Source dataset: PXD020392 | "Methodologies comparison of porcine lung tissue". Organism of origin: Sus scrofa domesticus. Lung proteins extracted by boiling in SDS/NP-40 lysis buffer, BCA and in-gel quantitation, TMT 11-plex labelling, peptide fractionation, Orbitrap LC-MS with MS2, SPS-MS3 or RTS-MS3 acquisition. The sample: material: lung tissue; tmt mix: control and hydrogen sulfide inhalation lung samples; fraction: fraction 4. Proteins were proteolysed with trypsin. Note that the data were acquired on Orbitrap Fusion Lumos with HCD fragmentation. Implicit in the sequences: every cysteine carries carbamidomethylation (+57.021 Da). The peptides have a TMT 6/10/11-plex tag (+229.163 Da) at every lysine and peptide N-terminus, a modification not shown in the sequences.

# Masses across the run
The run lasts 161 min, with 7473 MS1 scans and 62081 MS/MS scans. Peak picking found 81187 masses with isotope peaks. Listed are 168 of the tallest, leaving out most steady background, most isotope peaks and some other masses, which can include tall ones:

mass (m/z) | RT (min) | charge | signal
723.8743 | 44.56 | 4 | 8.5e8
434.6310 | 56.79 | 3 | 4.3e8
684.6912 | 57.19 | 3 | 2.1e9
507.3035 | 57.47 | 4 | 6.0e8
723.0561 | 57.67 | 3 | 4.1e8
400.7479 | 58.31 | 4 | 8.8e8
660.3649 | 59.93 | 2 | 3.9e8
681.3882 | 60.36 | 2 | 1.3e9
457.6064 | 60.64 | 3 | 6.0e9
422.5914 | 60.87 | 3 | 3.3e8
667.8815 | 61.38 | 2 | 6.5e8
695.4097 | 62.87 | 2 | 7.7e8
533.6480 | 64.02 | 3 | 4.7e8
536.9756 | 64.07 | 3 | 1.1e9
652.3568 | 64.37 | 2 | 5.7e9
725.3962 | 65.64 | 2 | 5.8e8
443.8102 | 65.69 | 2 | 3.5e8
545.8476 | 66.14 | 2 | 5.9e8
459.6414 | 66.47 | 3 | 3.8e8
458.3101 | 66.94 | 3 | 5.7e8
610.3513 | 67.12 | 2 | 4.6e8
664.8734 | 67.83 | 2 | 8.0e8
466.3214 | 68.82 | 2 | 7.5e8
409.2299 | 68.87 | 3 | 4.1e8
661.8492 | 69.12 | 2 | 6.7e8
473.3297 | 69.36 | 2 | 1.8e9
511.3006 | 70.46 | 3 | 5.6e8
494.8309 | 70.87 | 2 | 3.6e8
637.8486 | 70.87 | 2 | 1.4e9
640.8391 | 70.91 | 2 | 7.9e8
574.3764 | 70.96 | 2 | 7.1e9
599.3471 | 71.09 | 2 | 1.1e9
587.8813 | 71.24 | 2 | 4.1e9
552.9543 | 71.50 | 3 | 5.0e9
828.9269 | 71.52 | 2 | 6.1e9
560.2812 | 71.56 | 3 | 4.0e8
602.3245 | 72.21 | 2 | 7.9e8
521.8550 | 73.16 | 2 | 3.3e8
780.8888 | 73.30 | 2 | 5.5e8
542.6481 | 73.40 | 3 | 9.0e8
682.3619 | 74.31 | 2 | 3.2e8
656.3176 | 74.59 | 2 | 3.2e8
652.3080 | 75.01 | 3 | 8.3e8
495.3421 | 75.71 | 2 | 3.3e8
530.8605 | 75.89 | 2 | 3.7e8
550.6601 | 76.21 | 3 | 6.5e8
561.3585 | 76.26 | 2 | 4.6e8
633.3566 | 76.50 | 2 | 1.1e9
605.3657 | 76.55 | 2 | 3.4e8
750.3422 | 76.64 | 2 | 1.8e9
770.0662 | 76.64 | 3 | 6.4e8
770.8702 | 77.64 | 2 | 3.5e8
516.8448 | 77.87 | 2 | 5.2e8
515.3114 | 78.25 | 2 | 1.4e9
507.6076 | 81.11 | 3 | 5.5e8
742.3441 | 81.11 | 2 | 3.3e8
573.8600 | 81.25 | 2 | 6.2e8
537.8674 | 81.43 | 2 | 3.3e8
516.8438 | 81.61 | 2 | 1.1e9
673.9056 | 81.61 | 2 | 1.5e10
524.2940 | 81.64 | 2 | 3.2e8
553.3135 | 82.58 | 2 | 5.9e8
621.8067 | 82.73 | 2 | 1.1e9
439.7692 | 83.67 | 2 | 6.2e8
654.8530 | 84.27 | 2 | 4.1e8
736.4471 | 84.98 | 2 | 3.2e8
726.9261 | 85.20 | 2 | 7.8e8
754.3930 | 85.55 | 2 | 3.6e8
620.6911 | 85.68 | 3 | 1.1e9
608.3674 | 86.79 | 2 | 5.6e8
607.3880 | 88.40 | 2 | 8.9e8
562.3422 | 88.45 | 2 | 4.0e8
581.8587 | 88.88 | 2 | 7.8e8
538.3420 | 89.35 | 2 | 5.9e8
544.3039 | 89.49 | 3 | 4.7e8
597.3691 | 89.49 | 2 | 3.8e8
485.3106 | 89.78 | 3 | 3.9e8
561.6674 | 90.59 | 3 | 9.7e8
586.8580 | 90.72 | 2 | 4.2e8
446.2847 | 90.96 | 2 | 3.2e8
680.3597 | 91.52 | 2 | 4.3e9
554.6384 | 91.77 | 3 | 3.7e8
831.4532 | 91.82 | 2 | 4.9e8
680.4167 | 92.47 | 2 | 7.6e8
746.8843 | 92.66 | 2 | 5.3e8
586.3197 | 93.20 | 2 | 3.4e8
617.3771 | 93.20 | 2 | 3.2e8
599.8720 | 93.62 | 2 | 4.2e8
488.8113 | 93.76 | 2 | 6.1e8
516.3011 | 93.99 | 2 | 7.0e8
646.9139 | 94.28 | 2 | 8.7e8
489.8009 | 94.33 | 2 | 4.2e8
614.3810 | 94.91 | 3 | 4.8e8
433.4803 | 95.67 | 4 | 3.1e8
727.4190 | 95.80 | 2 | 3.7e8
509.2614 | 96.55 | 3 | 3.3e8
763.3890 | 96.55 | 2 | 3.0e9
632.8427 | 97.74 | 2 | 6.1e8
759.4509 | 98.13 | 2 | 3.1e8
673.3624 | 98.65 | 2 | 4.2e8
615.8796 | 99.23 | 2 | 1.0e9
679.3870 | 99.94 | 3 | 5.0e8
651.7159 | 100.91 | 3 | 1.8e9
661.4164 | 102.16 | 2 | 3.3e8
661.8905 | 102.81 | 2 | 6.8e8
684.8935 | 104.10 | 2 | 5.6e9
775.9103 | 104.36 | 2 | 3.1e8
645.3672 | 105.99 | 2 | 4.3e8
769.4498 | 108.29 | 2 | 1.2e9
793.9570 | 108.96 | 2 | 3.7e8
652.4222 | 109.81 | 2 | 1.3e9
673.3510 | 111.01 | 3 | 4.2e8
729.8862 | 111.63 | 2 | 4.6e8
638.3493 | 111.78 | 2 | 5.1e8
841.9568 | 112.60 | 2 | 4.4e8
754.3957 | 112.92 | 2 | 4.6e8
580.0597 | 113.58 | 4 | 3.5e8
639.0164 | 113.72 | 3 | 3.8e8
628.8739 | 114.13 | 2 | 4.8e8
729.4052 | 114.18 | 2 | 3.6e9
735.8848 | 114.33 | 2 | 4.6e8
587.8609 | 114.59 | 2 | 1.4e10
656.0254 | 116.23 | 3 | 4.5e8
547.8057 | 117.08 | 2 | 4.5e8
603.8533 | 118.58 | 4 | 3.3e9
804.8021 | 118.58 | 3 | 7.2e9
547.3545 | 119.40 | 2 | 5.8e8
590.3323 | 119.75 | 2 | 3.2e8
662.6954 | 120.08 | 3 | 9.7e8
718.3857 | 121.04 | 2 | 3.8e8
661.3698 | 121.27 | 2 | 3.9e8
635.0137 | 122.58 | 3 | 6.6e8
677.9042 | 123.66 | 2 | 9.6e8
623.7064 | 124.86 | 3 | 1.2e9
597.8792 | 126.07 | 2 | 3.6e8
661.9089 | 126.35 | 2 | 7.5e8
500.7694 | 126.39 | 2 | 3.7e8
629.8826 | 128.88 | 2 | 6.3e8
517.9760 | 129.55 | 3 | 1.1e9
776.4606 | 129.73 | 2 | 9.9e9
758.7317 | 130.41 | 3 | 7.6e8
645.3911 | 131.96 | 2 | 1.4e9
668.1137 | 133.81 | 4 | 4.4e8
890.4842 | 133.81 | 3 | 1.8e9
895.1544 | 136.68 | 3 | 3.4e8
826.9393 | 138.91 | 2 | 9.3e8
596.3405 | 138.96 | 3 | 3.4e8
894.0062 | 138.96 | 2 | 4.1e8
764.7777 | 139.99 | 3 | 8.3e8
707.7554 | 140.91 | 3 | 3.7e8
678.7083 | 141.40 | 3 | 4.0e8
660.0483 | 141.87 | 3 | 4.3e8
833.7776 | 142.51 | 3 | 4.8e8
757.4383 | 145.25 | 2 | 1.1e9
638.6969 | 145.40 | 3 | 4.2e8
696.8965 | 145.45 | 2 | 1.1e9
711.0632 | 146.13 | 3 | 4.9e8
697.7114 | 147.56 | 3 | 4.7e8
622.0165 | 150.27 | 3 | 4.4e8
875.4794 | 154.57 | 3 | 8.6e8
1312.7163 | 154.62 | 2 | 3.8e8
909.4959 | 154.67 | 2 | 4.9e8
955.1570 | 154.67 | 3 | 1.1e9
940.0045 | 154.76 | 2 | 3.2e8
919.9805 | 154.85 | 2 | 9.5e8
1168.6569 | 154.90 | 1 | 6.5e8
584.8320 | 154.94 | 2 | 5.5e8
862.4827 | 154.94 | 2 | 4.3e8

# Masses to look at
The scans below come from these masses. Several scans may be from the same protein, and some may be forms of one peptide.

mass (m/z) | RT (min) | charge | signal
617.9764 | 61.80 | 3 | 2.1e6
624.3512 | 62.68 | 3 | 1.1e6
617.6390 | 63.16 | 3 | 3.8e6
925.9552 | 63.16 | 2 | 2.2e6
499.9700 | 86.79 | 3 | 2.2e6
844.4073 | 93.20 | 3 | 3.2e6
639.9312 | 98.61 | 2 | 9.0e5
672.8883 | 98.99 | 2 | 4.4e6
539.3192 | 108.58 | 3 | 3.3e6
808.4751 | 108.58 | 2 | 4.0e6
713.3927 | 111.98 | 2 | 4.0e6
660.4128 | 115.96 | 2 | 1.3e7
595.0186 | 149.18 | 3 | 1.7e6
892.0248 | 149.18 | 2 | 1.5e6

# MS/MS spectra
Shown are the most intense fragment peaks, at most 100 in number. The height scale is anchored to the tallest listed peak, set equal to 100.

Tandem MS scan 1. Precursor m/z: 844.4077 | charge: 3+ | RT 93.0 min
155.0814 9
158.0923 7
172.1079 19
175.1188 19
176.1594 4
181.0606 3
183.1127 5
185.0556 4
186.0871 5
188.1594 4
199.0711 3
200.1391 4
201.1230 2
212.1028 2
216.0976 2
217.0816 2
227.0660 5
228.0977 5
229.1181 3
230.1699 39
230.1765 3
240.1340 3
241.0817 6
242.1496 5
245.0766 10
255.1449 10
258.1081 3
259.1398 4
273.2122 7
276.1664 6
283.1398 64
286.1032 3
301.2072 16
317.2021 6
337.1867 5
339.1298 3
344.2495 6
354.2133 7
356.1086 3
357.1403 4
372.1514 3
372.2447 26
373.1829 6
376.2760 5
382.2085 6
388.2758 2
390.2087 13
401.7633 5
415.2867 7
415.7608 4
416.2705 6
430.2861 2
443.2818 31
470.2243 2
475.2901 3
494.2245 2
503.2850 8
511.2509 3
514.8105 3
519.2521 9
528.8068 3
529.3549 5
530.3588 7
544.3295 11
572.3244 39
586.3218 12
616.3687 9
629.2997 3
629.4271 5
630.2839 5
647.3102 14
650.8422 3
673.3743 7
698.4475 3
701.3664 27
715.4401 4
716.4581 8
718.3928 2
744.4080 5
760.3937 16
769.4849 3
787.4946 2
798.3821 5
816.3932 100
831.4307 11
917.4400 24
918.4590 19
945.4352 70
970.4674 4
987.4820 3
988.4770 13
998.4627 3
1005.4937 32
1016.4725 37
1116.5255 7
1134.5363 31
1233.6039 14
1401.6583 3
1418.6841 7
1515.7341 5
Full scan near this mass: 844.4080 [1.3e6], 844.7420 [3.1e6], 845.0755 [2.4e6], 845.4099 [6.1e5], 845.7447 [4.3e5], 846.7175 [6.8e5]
Putative peptide: AAAEEDEAPGQVESSALQENTR - almost certain
Assignments: int PG at 155.0814, y1-17 at 158.0923, y1 at 175.1188, int GQ at 186.0871, int ES-18 at 199.0711, int VE-28 at 201.1230, int NT at 216.0976, int ES at 217.0816, int ED-18 at 227.0660, int VE at 229.1181, cleaved tag at 230.1699, int LQ at 242.1496, int ED at 245.0766, int QE at 258.1081, y2-17 at 259.1398, a1 at 273.2122, y2 at 276.1664, int PGQ at 283.1398, b1 at 301.2072, a2 at 344.2495, int QEN at 372.1514, b2 at 372.2447, y3-17 at 373.1829, int PGQV at 382.2085, y3 at 390.2087, a3 at 415.2867, b3 at 443.2818, int PGQVE at 511.2509, y4 at 519.2521, a4 at 544.3295, b4 at 572.3244, y5-18 at 629.2997, y5-17 at 630.2839, y5 at 647.3102, a5 at 673.3743, b5 at 701.3664, y6 at 760.3937, b6-18 at 798.3821, b6 at 816.3932, y7 at 831.4307, a7 at 917.4400, y8 at 918.4590, b7 at 945.4352, y9-18 at 987.4820, y9-17 at 988.4770, b8-18 at 998.4627, y9 at 1005.4937, b8 at 1016.4725, y10-18 at 1116.5255, y10 at 1134.5363, y11 at 1233.6039, y13-17 at 1401.6583, y13 at 1418.6841, y14 at 1515.7341

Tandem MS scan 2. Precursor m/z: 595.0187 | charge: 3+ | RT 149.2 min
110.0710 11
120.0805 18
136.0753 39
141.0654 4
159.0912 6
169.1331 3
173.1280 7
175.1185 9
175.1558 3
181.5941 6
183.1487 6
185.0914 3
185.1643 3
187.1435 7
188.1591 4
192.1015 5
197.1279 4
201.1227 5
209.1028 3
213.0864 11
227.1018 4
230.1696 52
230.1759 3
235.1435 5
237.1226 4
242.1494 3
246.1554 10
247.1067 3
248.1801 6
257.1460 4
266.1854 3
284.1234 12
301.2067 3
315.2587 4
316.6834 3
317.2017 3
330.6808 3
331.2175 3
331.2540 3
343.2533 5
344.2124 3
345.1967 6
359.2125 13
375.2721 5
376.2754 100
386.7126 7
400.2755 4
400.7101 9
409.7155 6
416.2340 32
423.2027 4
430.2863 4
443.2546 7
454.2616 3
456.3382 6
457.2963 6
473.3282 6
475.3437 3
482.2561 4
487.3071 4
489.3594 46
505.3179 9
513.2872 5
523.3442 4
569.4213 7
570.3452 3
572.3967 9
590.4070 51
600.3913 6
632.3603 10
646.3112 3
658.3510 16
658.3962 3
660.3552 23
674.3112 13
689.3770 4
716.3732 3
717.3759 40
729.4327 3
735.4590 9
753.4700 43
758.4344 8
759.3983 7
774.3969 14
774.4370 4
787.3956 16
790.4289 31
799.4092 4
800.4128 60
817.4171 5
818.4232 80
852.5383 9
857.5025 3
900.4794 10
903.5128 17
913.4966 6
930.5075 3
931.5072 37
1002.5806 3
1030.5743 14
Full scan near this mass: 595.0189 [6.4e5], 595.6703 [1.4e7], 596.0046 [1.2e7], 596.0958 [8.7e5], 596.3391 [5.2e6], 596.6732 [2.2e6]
Putative peptide: EGPFGTLVYTIK - almost certain
Assignments: imm(F) at 120.0805, imm(Y) at 136.0753, cleaved tag at 230.1696, a1 at 331.2175, b1 at 359.2125, y1 at 376.2754, b2 at 416.2340, y2 at 489.3594, b3 at 513.2872, y3-18 at 572.3967, y3 at 590.4070, a4 at 632.3603, b4 at 660.3552, a5 at 689.3770, b5 at 717.3759, y4-18 at 735.4590, y4 at 753.4700, a6 at 790.4289, b6-18 at 800.4128, b6 at 818.4232, y5 at 852.5383, a7 at 903.5128, b7-18 at 913.4966, b7 at 931.5072, a8 at 1002.5806, b8 at 1030.5743

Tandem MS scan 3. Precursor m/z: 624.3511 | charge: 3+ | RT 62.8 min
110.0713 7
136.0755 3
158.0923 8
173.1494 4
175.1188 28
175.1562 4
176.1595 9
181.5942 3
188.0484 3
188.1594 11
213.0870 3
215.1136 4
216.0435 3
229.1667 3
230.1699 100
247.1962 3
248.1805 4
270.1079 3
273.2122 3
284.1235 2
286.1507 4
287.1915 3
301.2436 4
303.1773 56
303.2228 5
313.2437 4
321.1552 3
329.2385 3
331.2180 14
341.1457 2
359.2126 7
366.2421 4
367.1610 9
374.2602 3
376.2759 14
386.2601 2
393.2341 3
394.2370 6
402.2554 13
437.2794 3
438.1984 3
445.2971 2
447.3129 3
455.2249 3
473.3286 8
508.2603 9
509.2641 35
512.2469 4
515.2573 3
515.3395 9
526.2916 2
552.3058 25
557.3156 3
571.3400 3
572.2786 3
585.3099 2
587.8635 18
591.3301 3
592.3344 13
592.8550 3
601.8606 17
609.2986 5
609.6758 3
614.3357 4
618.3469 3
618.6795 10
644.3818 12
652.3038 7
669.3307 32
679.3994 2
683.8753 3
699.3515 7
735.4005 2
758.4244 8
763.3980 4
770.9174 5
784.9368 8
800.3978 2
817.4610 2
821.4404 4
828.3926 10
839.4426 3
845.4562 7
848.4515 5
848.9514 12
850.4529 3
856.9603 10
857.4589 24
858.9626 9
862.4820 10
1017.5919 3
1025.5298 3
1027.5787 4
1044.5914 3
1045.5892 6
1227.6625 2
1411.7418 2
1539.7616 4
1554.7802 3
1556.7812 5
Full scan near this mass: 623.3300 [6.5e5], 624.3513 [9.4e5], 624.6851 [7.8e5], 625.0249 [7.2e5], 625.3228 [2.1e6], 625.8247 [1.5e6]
Putative peptide: TALENSKPGPDAGR - almost certain
Assignments: y1-17 at 158.0923, y1 at 175.1188, y2-17 at 215.1136, cleaved tag at 230.1699, int GPD at 270.1079, int PDA at 284.1235, y3-17 at 286.1507, y3 at 303.1773, a1 at 303.2228, b1 at 331.2180, int GPDA at 341.1457, int PGPD at 367.1610, a2 at 374.2602, b2 at 402.2554, int PGPDA at 438.1984, y5 at 515.2573, b3 at 515.3395, y9^2+ at 557.3156, y6 at 572.2786, b7-18^2+ at 592.8550, b7^2+ at 601.8606, y10^2+ at 614.3357, prec-18^3+ at 618.3469, prec-17^3+ at 618.6795, b4 at 644.3818, y7-17 at 652.3038, y7 at 669.3307, y12^2+ at 735.4005, b5 at 758.4244, y13^2+ at 770.9174, b11^2+ at 784.9368, a6 at 817.4610, b6 at 845.4562, y10 at 1227.6625

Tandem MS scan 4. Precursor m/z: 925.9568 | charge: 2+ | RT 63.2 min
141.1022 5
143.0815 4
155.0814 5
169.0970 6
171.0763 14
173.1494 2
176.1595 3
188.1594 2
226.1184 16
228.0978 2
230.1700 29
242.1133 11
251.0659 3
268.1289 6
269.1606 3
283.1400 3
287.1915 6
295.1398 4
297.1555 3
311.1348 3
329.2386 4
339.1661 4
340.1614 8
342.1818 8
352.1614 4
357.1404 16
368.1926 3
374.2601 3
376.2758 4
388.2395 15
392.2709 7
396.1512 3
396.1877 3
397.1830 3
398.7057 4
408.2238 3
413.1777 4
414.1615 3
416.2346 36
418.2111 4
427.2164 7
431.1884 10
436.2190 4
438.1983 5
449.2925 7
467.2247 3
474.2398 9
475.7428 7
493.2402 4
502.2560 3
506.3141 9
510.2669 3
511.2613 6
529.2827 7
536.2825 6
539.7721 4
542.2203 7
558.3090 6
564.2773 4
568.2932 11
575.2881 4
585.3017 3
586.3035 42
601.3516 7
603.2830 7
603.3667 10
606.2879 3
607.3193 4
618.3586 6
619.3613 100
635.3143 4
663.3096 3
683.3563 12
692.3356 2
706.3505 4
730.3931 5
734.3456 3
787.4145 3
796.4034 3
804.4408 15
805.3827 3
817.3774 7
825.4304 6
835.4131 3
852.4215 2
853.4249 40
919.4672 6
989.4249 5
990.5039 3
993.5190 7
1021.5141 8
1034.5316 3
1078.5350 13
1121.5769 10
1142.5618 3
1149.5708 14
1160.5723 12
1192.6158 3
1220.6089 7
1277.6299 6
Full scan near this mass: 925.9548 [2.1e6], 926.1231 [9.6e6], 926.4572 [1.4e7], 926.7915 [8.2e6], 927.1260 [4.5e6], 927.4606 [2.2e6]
Putative peptide: EDEVDGDEQTQK - highly likely
Assignments: cleaved tag at 230.1700, y1 at 376.2758, b2 at 474.2398, y8^2+ at 575.2881, b3 at 603.2830, b5 at 817.3774, b7 at 989.4249, y7 at 1034.5316

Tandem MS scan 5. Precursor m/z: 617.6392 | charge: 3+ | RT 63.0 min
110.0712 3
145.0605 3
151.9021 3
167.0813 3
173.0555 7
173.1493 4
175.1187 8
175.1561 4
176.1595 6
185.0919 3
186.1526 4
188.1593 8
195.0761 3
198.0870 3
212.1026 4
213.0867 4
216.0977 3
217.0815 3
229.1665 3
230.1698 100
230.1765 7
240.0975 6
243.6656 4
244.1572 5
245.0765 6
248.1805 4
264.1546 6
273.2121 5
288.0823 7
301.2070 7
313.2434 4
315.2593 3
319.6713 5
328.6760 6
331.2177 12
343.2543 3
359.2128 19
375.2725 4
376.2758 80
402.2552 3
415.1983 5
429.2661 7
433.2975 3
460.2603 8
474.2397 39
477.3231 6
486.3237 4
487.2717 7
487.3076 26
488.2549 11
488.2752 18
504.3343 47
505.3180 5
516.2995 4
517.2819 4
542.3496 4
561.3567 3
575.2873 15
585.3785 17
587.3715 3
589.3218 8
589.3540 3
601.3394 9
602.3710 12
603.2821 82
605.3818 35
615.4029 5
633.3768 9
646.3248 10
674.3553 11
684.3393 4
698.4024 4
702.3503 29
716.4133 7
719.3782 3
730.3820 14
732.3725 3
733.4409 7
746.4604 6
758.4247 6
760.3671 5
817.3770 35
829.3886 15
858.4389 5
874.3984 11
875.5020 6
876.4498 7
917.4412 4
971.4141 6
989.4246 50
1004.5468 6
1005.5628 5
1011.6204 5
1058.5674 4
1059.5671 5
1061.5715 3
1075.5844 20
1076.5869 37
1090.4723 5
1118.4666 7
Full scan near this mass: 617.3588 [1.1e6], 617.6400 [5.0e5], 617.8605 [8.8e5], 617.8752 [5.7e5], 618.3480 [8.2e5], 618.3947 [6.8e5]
Same neutral mass as scan 4, at another charge and at about the same time. Recurring here: that scan's b2, b3, b5, b7, y1 and y8^2+.
Putative peptide: EDEVDGDEQTQK - almost certain
Assignments: int DG-28 at 145.0605, int DG at 173.0555, int DE-28 at 217.0815, cleaved tag at 230.1698, y2-17^2+ at 244.1572, int DE at 245.0765, int DGD at 288.0823, a1 at 331.2177, b1 at 359.2128, y1 at 376.2758, b2 at 474.2397, y2-18 at 486.3237, y2-17 at 487.3076, y2 at 504.3343, y8^2+ at 575.2873, y3-18 at 587.3715, b3 at 603.2821, y3 at 605.3818, a4 at 674.3553, b4-18 at 684.3393, b4 at 702.3503, y4-17 at 716.4133, y4 at 733.4409, b5 at 817.3770, b6 at 874.3984, b7-18 at 971.4141, b7 at 989.4246, a8 at 1090.4723, b8 at 1118.4666

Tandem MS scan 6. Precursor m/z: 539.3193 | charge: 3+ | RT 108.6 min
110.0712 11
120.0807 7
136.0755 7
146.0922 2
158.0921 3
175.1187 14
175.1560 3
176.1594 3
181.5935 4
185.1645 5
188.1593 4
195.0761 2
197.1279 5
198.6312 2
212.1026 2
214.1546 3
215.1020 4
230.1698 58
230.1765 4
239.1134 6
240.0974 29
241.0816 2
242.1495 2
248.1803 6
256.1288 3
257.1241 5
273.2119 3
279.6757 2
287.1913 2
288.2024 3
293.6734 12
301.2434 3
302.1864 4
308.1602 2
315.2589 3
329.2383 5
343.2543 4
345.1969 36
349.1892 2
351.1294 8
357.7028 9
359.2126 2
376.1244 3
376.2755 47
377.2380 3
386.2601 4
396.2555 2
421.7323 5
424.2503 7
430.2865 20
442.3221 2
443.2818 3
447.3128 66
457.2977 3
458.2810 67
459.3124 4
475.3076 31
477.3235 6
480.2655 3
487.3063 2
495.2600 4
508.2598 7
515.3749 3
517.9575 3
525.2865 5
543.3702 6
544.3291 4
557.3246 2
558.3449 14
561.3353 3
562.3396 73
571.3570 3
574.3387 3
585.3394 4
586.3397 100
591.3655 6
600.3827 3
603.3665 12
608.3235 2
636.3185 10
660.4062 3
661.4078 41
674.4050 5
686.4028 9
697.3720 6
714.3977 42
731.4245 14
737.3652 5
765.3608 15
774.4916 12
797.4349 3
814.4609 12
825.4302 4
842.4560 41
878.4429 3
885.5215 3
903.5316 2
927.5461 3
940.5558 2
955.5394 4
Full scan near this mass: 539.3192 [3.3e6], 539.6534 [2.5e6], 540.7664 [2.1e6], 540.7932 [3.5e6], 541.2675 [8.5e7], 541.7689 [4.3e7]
Putative peptide: DLQQQLVDAK - almost certain
Assignments: int LQ-28 at 214.1546, int VD at 215.1020, cleaved tag at 230.1698, int LQ at 242.1495, int QQ at 257.1241, b1 at 345.1969, y1 at 376.2755, a2 at 430.2865, y2 at 447.3128, b2 at 458.2810, y3-18 at 544.3291, a3 at 558.3449, y3 at 562.3396, b3 at 586.3397, y4 at 661.4078, a4 at 686.4028, b4-17 at 697.3720, b4 at 714.3977, y5 at 774.4916, a5 at 814.4609, b5-17 at 825.4302, b5 at 842.4560, y6-17 at 885.5215, a6 at 927.5461, b6 at 955.5394

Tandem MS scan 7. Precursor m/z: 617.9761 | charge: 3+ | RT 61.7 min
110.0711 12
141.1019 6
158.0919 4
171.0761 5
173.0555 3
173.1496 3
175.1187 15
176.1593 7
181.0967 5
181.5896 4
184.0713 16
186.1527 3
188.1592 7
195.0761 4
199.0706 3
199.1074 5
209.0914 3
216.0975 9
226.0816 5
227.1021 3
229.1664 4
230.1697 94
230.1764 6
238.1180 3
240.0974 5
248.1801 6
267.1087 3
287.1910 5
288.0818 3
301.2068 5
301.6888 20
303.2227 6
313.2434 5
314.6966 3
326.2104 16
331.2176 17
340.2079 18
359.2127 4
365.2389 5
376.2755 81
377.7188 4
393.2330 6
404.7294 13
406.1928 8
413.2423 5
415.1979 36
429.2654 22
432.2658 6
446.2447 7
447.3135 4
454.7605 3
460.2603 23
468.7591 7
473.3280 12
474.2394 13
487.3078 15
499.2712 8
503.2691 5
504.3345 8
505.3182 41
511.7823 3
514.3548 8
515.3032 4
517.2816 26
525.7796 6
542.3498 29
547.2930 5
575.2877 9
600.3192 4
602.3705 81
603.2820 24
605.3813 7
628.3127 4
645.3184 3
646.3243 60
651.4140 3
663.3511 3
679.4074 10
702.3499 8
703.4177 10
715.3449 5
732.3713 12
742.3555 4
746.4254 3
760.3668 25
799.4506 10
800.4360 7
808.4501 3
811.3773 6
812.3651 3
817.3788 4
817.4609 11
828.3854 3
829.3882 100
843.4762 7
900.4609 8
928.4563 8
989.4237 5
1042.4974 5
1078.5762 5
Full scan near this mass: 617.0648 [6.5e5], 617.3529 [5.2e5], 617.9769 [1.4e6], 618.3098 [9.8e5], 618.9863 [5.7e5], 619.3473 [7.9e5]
Putative peptide: EDEVDGDEQTQK at M+1 - almost certain
Assignments: cleaved tag at 230.1697, a1 at 331.2176, b1 at 359.2127, y1 at 376.2755, a2 at 446.2447, b2 at 474.2394, y2-17 at 487.3078, y2 at 504.3345, y8^2+ at 575.2877, b3 at 603.2820, y3 at 605.3813, b4 at 702.3499, b5 at 817.3788, b7 at 989.4237

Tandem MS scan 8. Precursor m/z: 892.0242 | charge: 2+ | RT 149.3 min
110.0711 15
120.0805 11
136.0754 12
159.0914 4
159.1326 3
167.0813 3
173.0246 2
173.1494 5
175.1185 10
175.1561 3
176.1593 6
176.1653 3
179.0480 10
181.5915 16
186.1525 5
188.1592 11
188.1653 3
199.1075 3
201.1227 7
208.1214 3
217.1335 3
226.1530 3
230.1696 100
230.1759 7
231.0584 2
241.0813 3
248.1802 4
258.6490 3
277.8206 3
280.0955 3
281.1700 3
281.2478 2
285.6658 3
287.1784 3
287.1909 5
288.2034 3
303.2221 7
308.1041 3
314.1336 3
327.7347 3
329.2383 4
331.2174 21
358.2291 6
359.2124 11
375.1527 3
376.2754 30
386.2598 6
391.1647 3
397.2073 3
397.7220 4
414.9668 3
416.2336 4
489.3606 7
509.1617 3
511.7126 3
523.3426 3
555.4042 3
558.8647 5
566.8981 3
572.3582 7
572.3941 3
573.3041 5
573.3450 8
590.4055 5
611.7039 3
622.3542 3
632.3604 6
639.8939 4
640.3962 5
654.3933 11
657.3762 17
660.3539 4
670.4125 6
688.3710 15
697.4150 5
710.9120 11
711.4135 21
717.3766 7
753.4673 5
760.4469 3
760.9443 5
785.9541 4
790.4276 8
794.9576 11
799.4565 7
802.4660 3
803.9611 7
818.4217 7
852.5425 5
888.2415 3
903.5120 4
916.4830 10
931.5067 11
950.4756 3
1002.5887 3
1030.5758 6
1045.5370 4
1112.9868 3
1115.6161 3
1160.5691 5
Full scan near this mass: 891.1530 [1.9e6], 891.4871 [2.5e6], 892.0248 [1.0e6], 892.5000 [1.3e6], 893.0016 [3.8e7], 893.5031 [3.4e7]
Same neutral mass as scan 2, in a different charge state and at about the same time. Shared peaks include scan 2's b6, b7, b8, y1, y2, y3, y4 and y5.
Putative peptide: EGPFGTLVYTIK - almost certain
Assignments: imm(F) at 120.0805, imm(Y) at 136.0754, cleaved tag at 230.1696, a1 at 331.2174, b1 at 359.2124, y1 at 376.2754, b2 at 416.2336, y2 at 489.3606, y3-18 at 572.3941, y3 at 590.4055, a4 at 632.3604, b4 at 660.3539, b5 at 717.3766, y4 at 753.4673, a6 at 790.4276, b6 at 818.4217, y5 at 852.5425, a7 at 903.5120, b7 at 931.5067, b8 at 1030.5758
Another precursor seems to contribute: TIEDLDENQLKDEFFK, charge 3, m/z 891.15; its peaks: y2 at 523.3426, b3 at 573.3450, y3 at 670.4125, b4 at 688.3710, y4 at 799.4565, b6 at 916.4830

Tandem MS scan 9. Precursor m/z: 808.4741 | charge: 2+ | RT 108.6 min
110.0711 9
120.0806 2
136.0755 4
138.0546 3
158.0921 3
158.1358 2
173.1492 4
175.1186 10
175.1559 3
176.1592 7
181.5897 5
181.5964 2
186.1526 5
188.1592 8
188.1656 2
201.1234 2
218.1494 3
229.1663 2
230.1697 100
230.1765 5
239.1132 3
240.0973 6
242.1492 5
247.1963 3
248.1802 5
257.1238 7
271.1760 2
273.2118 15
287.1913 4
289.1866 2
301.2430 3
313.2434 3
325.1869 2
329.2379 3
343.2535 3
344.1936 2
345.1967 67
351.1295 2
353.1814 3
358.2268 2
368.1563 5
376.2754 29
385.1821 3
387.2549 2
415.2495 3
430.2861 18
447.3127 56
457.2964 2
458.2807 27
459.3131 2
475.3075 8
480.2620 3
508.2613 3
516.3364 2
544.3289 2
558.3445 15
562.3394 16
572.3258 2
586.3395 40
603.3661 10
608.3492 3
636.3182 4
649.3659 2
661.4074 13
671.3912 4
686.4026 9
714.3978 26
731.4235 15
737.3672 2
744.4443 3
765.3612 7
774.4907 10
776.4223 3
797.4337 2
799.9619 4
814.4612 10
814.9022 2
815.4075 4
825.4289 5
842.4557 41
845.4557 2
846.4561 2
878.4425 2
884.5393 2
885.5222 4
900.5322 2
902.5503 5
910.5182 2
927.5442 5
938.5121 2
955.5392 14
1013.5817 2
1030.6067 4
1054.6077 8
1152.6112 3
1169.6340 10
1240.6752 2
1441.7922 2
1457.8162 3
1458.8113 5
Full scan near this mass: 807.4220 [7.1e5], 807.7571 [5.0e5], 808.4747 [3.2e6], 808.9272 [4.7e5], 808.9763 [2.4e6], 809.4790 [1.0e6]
The same neutral mass as scan 6, in a different charge state and at about the same time. The peaks in common include scan 6's b4, b5, b6, y1, y2, y3, y4 and y5.
Putative peptide: DLQQQLVDAK - almost certain
Assignments: cleaved tag at 230.1697, int LQ at 242.1492, int QQ at 257.1238, b1 at 345.1967, y1 at 376.2754, int QQQ at 385.1821, a2 at 430.2861, y2 at 447.3127, b2 at 458.2807, y3-18 at 544.3289, a3 at 558.3445, y3 at 562.3394, b3 at 586.3395, y4 at 661.4074, a4 at 686.4026, b4 at 714.3978, y5 at 774.4907, prec-17^2+ at 799.9619, a5 at 814.4612, b5-17 at 825.4289, b5 at 842.4557, y6-18 at 884.5393, y6-17 at 885.5222, y6 at 902.5503, a6 at 927.5442, b6-17 at 938.5121, b6 at 955.5392, y7-17 at 1013.5817, y7 at 1030.6067, b7 at 1054.6077, b8-17 at 1152.6112, b8 at 1169.6340, b9 at 1240.6752

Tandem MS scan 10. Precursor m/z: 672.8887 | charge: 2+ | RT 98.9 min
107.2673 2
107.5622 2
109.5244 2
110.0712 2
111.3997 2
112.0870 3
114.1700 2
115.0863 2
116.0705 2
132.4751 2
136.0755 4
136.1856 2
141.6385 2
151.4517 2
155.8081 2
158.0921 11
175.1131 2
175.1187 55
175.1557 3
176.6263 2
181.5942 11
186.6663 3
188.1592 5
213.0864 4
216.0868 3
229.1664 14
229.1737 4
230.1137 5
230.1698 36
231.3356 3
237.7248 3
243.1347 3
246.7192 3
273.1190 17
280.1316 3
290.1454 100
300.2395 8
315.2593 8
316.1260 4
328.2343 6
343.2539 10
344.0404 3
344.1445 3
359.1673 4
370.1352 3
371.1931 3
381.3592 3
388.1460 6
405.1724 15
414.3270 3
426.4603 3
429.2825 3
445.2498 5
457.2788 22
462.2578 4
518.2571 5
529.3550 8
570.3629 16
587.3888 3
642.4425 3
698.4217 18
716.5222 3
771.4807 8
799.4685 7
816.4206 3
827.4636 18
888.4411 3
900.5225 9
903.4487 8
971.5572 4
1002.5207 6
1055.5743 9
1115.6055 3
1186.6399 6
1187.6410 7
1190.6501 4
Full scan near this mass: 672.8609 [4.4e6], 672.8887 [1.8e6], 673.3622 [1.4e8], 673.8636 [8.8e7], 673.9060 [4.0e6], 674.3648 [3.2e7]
Putative peptide: LVSLEEAQAR - almost certain
Assignments: imm(R-17) at 112.0870, y1-17 at 158.0921, y1 at 175.1187, cleaved tag at 230.1698, a1 at 315.2593, b1 at 343.2539, a2 at 414.3270, y4 at 445.2498, b3 at 529.3550, b4 at 642.4425, b5 at 771.4807, y7 at 816.4206, b6 at 900.5225, y8 at 903.4487, b7 at 971.5572, y9 at 1002.5207

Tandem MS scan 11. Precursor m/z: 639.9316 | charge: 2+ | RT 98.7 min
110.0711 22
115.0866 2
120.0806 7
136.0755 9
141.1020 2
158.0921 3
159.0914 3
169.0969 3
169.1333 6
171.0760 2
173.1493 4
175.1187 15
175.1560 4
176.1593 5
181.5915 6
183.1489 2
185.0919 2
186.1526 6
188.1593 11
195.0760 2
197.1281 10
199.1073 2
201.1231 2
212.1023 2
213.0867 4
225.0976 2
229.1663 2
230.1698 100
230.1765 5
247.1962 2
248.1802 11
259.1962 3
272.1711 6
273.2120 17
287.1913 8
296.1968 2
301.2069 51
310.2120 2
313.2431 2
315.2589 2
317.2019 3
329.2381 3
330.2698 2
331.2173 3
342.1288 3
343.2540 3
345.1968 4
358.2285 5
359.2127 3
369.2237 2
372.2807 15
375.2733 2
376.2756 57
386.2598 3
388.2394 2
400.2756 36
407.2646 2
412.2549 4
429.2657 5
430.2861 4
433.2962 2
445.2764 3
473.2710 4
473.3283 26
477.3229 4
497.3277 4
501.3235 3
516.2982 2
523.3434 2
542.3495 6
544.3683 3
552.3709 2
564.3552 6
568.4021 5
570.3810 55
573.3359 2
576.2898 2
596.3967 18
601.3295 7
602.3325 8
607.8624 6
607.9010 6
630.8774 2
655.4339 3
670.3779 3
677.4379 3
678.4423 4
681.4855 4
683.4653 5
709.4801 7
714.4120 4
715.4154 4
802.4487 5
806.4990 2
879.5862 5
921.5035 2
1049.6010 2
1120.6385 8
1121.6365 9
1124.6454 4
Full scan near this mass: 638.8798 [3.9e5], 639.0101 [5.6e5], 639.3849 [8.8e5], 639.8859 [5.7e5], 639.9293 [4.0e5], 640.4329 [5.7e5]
Putative peptide: AVPVIPPK - almost certain
Assignments: cleaved tag at 230.1698, a1 at 273.2120, int VPV at 296.1968, b1 at 301.2069, int PVI at 310.2120, a2 at 372.2807, y1 at 376.2756, b2 at 400.2756, int PVIP at 407.2646, y2 at 473.3283, b3 at 497.3277, y3-18 at 552.3709, a4 at 568.4021, y3 at 570.3810, b4 at 596.3967, a5 at 681.4855, y4 at 683.4653, b5 at 709.4801, y6 at 879.5862
Another precursor seems to contribute: GWQLSTK, charge 2, m/z 639.38; its peaks: b2 at 473.2710, y2 at 477.3229, y3 at 564.3552, b3 at 601.3295, y4 at 677.4379, b4 at 714.4120

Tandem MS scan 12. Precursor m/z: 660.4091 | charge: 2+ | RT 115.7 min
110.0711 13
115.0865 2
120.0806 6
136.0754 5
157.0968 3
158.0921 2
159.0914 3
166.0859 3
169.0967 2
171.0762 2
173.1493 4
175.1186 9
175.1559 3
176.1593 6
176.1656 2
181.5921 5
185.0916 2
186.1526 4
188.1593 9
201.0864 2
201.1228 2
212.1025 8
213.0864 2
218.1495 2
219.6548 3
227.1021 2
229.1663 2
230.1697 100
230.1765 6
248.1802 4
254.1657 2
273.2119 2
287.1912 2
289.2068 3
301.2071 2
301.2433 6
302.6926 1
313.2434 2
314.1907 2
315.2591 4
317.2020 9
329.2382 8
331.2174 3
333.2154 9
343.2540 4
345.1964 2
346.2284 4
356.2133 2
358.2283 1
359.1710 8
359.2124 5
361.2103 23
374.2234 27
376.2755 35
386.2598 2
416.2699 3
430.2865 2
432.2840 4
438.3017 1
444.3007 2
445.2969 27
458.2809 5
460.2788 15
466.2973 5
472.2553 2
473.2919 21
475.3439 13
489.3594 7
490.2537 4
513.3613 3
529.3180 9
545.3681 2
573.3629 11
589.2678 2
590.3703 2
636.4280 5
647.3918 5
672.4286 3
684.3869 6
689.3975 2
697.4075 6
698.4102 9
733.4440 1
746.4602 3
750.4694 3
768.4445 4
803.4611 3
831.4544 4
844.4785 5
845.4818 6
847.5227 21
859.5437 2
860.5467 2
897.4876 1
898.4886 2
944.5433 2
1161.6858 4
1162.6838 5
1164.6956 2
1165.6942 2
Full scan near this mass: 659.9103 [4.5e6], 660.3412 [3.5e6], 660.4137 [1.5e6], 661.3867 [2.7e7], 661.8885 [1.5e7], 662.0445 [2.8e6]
Putative peptide: SGVPNFLK - almost certain
Assignments: imm(F) at 120.0806, cleaved tag at 230.1697, a1 at 289.2068, b1 at 317.2020, a2 at 346.2284, b2-18 at 356.2133, int PNF at 359.1710, b2 at 374.2234, y1 at 376.2755, a3 at 445.2969, int PNFL at 472.2553, b3 at 473.2919, y2 at 489.3594, y3 at 636.4280, b5 at 684.3869, y4-17 at 733.4440, y4 at 750.4694, a6 at 803.4611, b6 at 831.4544, y5 at 847.5227, b7 at 944.5433
Another precursor seems to contribute: MVLVGDVK, charge 2, m/z 659.91; its peaks: b2 at 460.2788, y2 at 475.3439, b3 at 573.3629, y3 at 590.3703, y4 at 647.3918, b4 at 672.4286, y5 at 746.4602, b6 at 844.4785, y6 at 859.5437

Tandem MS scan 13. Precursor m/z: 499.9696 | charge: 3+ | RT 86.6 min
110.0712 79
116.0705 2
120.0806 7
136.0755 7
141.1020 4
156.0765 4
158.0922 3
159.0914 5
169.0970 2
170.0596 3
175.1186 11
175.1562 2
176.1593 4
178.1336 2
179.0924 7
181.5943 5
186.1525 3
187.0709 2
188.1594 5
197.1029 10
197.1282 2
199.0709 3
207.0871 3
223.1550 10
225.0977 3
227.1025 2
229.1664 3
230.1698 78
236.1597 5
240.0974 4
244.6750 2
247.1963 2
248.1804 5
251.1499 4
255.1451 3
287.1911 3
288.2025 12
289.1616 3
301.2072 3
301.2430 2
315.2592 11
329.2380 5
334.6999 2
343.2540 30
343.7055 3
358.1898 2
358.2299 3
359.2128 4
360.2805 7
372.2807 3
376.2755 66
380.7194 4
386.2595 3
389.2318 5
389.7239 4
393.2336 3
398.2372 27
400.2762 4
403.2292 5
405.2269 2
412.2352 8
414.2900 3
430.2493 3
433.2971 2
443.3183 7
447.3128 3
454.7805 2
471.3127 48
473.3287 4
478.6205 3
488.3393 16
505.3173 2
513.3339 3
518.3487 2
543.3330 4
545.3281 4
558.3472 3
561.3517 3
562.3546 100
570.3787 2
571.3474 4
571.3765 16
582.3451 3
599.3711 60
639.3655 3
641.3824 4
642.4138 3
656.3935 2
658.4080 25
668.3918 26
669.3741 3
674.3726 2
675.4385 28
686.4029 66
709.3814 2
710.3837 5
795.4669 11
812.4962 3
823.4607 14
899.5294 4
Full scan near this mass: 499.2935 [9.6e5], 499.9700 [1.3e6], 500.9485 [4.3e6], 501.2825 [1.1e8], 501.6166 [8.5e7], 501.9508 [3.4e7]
Putative peptide: LQQSHIWK - almost certain
Assignments: imm(H) at 110.0712, imm(W) at 159.0914, int SH-28 at 197.1029, int SH-18 at 207.0871, int HI-28 at 223.1550, int SH at 225.0977, cleaved tag at 230.1698, int HI at 251.1499, a1 at 315.2592, b1 at 343.2540, y1 at 376.2755, y4-17^2+ at 398.2372, b5-18^2+ at 403.2292, b5^2+ at 412.2352, a2 at 443.3183, b2 at 471.3127, y2-17 at 545.3281, y2 at 562.3546, a3 at 571.3765, b3-17 at 582.3451, b3 at 599.3711, y3-17 at 658.4080, b4-18 at 668.3918, b4-17 at 669.3741, y3 at 675.4385, b4 at 686.4029, y4-17 at 795.4669, y4 at 812.4962, b5 at 823.4607, y5 at 899.5294

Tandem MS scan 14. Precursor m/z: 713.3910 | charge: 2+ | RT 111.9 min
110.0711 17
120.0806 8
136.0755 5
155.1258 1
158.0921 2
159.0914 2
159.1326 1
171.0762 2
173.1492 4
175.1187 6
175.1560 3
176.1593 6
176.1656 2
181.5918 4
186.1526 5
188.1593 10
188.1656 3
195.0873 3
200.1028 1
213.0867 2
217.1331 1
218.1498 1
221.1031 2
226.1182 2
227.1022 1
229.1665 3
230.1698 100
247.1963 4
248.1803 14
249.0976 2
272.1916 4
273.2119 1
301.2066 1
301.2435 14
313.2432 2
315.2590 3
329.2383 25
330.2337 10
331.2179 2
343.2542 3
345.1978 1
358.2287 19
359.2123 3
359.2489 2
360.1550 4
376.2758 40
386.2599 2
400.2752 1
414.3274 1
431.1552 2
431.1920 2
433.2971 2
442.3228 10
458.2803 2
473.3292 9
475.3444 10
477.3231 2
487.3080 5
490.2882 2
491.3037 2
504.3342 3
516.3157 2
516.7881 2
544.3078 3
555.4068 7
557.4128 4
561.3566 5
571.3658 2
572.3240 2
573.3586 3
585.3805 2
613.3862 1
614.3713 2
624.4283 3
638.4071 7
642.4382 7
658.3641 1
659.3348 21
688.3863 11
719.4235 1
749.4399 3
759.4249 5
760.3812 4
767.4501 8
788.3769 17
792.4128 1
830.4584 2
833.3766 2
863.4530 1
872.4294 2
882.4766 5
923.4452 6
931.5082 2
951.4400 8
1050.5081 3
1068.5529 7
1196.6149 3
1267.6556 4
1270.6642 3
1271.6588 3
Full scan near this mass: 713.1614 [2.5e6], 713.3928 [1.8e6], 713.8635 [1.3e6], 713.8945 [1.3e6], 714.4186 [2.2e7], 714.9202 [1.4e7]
Putative peptide: QWDEYVK - almost certain
Assignments: imm(Y) at 136.0755, imm(W) at 159.0914, cleaved tag at 230.1698, a1 at 330.2337, b1 at 358.2287, y1-17 at 359.2489, y1 at 376.2758, int WDE at 431.1552, y2 at 475.3444, a2 at 516.3157, b2 at 544.3078, y3 at 638.4071, b3 at 659.3348, y4-18 at 749.4399, a4 at 760.3812, y4 at 767.4501, b4 at 788.3769, y5 at 882.4766, a5 at 923.4452, b5 at 951.4400, b6 at 1050.5081, y6 at 1068.5529

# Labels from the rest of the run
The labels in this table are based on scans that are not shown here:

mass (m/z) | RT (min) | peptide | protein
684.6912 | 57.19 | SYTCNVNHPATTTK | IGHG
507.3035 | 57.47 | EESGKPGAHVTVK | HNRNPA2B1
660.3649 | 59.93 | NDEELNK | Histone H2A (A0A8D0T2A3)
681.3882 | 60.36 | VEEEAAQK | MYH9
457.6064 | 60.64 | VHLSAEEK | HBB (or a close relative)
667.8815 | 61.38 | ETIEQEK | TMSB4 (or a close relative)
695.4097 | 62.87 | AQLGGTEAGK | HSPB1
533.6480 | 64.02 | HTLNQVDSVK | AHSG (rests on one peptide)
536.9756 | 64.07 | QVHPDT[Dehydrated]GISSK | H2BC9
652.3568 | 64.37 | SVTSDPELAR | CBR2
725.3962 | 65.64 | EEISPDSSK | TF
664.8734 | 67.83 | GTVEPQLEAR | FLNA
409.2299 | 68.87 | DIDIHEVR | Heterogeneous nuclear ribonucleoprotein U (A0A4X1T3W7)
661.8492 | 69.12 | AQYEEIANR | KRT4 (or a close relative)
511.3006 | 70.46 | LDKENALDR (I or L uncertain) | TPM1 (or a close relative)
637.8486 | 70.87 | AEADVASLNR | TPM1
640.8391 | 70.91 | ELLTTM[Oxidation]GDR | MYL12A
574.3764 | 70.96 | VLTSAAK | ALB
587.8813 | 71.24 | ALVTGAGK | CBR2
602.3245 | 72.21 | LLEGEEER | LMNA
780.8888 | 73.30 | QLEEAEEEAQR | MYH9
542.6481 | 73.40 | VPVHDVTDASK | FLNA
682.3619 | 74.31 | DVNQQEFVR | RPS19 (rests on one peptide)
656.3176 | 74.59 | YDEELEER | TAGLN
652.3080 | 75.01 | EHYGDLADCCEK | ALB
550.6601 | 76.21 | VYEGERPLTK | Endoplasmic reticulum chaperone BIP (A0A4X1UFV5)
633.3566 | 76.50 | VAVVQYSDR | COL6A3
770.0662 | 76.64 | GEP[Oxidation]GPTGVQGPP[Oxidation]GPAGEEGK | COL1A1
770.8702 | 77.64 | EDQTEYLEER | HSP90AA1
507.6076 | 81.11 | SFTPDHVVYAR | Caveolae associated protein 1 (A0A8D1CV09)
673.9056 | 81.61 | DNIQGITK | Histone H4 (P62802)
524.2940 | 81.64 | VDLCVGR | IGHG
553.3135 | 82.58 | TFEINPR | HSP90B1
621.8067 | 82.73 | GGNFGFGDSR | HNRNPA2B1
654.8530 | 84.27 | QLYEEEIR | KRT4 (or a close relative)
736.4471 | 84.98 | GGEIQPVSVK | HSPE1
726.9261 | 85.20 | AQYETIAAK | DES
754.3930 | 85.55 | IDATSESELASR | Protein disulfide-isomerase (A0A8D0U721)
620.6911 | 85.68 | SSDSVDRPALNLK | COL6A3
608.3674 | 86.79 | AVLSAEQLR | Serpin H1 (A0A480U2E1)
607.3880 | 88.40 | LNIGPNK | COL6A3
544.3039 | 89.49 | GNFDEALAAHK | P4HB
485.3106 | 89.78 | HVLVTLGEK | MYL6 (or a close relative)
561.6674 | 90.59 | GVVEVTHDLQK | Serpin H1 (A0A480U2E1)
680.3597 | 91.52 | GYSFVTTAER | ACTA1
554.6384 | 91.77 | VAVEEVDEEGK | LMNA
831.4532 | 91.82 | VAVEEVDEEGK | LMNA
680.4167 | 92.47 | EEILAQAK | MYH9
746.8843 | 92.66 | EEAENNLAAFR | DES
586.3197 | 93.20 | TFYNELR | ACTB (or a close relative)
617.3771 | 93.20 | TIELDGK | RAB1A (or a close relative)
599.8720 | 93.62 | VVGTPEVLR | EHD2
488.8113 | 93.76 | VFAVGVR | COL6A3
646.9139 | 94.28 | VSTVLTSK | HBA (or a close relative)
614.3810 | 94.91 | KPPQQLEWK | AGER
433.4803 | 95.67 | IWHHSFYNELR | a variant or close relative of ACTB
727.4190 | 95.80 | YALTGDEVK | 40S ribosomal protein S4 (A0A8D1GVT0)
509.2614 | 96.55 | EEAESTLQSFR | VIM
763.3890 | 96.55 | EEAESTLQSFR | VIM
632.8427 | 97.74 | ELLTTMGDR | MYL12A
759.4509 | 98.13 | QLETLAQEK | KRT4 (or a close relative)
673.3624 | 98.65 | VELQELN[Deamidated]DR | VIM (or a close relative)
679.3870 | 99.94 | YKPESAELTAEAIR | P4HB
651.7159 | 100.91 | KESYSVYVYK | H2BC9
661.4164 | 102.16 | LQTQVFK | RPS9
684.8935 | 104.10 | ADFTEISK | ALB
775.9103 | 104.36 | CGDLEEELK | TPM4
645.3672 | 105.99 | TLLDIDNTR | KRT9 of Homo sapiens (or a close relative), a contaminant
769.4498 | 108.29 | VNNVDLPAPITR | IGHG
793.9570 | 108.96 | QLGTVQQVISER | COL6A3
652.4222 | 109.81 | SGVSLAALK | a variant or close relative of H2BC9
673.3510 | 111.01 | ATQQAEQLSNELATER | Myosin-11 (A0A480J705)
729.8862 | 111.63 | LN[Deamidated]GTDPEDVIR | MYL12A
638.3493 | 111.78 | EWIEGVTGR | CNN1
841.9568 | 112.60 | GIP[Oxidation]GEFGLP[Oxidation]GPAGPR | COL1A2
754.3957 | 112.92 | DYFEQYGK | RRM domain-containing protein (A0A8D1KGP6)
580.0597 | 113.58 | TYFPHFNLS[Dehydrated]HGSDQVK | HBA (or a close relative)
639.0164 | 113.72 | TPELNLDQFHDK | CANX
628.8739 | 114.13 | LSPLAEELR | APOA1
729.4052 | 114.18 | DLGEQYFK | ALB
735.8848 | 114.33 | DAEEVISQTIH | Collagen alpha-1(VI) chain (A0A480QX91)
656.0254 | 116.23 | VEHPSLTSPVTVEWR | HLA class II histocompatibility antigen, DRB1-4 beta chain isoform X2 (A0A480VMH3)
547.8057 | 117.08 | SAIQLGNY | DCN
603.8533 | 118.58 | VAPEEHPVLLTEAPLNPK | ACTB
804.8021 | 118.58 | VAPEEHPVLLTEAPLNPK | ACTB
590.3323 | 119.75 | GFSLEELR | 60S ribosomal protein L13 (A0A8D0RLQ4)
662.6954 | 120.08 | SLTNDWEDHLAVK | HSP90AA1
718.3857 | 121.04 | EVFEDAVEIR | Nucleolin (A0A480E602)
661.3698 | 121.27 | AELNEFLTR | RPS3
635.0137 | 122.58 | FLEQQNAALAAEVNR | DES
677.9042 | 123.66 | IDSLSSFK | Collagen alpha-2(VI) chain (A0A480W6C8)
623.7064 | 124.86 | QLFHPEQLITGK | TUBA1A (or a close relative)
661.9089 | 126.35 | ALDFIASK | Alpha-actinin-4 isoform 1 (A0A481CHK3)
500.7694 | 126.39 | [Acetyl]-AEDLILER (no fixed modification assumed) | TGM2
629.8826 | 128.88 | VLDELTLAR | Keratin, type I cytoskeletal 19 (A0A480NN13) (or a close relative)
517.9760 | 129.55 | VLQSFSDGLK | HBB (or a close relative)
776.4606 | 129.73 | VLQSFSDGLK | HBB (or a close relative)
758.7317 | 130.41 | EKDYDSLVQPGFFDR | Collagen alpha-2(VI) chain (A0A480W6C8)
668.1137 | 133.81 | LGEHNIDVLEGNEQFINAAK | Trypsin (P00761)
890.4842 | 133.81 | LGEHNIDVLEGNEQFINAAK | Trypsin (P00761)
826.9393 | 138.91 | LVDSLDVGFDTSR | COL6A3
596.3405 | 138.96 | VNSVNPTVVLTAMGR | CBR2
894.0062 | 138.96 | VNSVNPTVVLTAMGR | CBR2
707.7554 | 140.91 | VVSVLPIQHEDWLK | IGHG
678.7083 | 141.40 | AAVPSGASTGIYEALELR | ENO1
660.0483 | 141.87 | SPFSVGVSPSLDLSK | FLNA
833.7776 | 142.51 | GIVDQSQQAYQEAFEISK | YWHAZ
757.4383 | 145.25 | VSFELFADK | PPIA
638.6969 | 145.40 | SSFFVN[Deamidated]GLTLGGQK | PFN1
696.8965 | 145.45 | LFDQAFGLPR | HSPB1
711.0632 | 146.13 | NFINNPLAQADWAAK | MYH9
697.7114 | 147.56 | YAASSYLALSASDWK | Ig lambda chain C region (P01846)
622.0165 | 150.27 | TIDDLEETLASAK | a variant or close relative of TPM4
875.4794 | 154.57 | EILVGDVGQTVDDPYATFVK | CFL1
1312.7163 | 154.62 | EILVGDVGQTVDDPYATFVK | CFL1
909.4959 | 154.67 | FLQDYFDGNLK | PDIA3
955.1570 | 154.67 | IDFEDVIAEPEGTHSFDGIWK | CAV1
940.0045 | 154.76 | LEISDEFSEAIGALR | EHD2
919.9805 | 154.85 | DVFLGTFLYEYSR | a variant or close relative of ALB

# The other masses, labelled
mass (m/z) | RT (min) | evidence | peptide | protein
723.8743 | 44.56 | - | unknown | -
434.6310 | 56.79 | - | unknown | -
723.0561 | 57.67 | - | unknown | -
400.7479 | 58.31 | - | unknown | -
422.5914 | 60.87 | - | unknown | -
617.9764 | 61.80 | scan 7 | EDEVDGDEQTQK at M+1 | TMEM170A
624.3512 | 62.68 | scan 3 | TALENSKPGPDAGR | ARHGAP31
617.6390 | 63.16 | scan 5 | EDEVDGDEQTQK | TMEM170A
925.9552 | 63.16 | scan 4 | EDEVDGDEQTQK | TMEM170A
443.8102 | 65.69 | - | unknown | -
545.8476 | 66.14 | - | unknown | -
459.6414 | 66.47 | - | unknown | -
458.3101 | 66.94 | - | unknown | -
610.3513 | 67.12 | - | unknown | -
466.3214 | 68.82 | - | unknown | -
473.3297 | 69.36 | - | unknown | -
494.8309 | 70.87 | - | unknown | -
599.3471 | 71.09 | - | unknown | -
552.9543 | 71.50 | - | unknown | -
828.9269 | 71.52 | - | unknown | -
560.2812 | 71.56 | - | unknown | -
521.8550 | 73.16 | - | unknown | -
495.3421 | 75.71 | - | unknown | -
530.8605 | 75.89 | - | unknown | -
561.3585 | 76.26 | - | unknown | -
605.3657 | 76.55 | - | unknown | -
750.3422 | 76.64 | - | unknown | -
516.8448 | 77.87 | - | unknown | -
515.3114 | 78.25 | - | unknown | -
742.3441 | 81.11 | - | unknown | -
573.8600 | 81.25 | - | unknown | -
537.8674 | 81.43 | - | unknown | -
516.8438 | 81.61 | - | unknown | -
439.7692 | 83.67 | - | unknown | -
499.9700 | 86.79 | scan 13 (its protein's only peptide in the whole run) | LQQSHIWK | HS2ST1 (rests on one peptide)
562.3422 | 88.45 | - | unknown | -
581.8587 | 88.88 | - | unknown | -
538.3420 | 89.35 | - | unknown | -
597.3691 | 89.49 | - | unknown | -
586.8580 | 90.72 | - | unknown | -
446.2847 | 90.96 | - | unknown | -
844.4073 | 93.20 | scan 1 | AAAEEDEAPGQVESSALQENTR | ARHGAP31
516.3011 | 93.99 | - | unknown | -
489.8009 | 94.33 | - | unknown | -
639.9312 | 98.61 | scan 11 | AVPVIPPK | ARHGAP31
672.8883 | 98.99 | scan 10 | LVSLEEAQAR | ARHGAP31
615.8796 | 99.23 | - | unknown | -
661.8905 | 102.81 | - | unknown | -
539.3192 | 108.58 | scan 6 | DLQQQLVDAK | TXLNA
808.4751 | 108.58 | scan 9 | DLQQQLVDAK | TXLNA
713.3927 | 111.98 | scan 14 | QWDEYVK | Phosphatidylcholine transfer protein (A0A8D0QZV8)
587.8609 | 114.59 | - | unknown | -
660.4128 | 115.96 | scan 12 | SGVPNFLK | Phosphatidylcholine transfer protein (A0A8D0QZV8)
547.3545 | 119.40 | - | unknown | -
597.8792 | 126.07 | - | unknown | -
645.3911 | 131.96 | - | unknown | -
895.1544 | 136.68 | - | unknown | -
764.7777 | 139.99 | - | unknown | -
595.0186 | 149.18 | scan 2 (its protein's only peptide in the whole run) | EGPFGTLVYTIK | TIMP3 (rests on one peptide)
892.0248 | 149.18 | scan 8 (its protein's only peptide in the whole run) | EGPFGTLVYTIK | TIMP3 (rests on one peptide)
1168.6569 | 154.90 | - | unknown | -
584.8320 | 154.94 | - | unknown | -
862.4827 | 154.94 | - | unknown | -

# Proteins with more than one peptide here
- Scans 1, 3, 10 and 11: 4 peptides of Rho GTPase activating protein 31 (ARHGAP31, A0A4X1T2Y1). These scans cover residues 247-256, 555-568, 610-631 and 1208-1215 of its 1453 residues.
- Scans 12 and 14: 2 peptides of Phosphatidylcholine transfer protein (A0A8D0QZV8). These scans cover residues 80-86 and 194-201 of its 234 residues.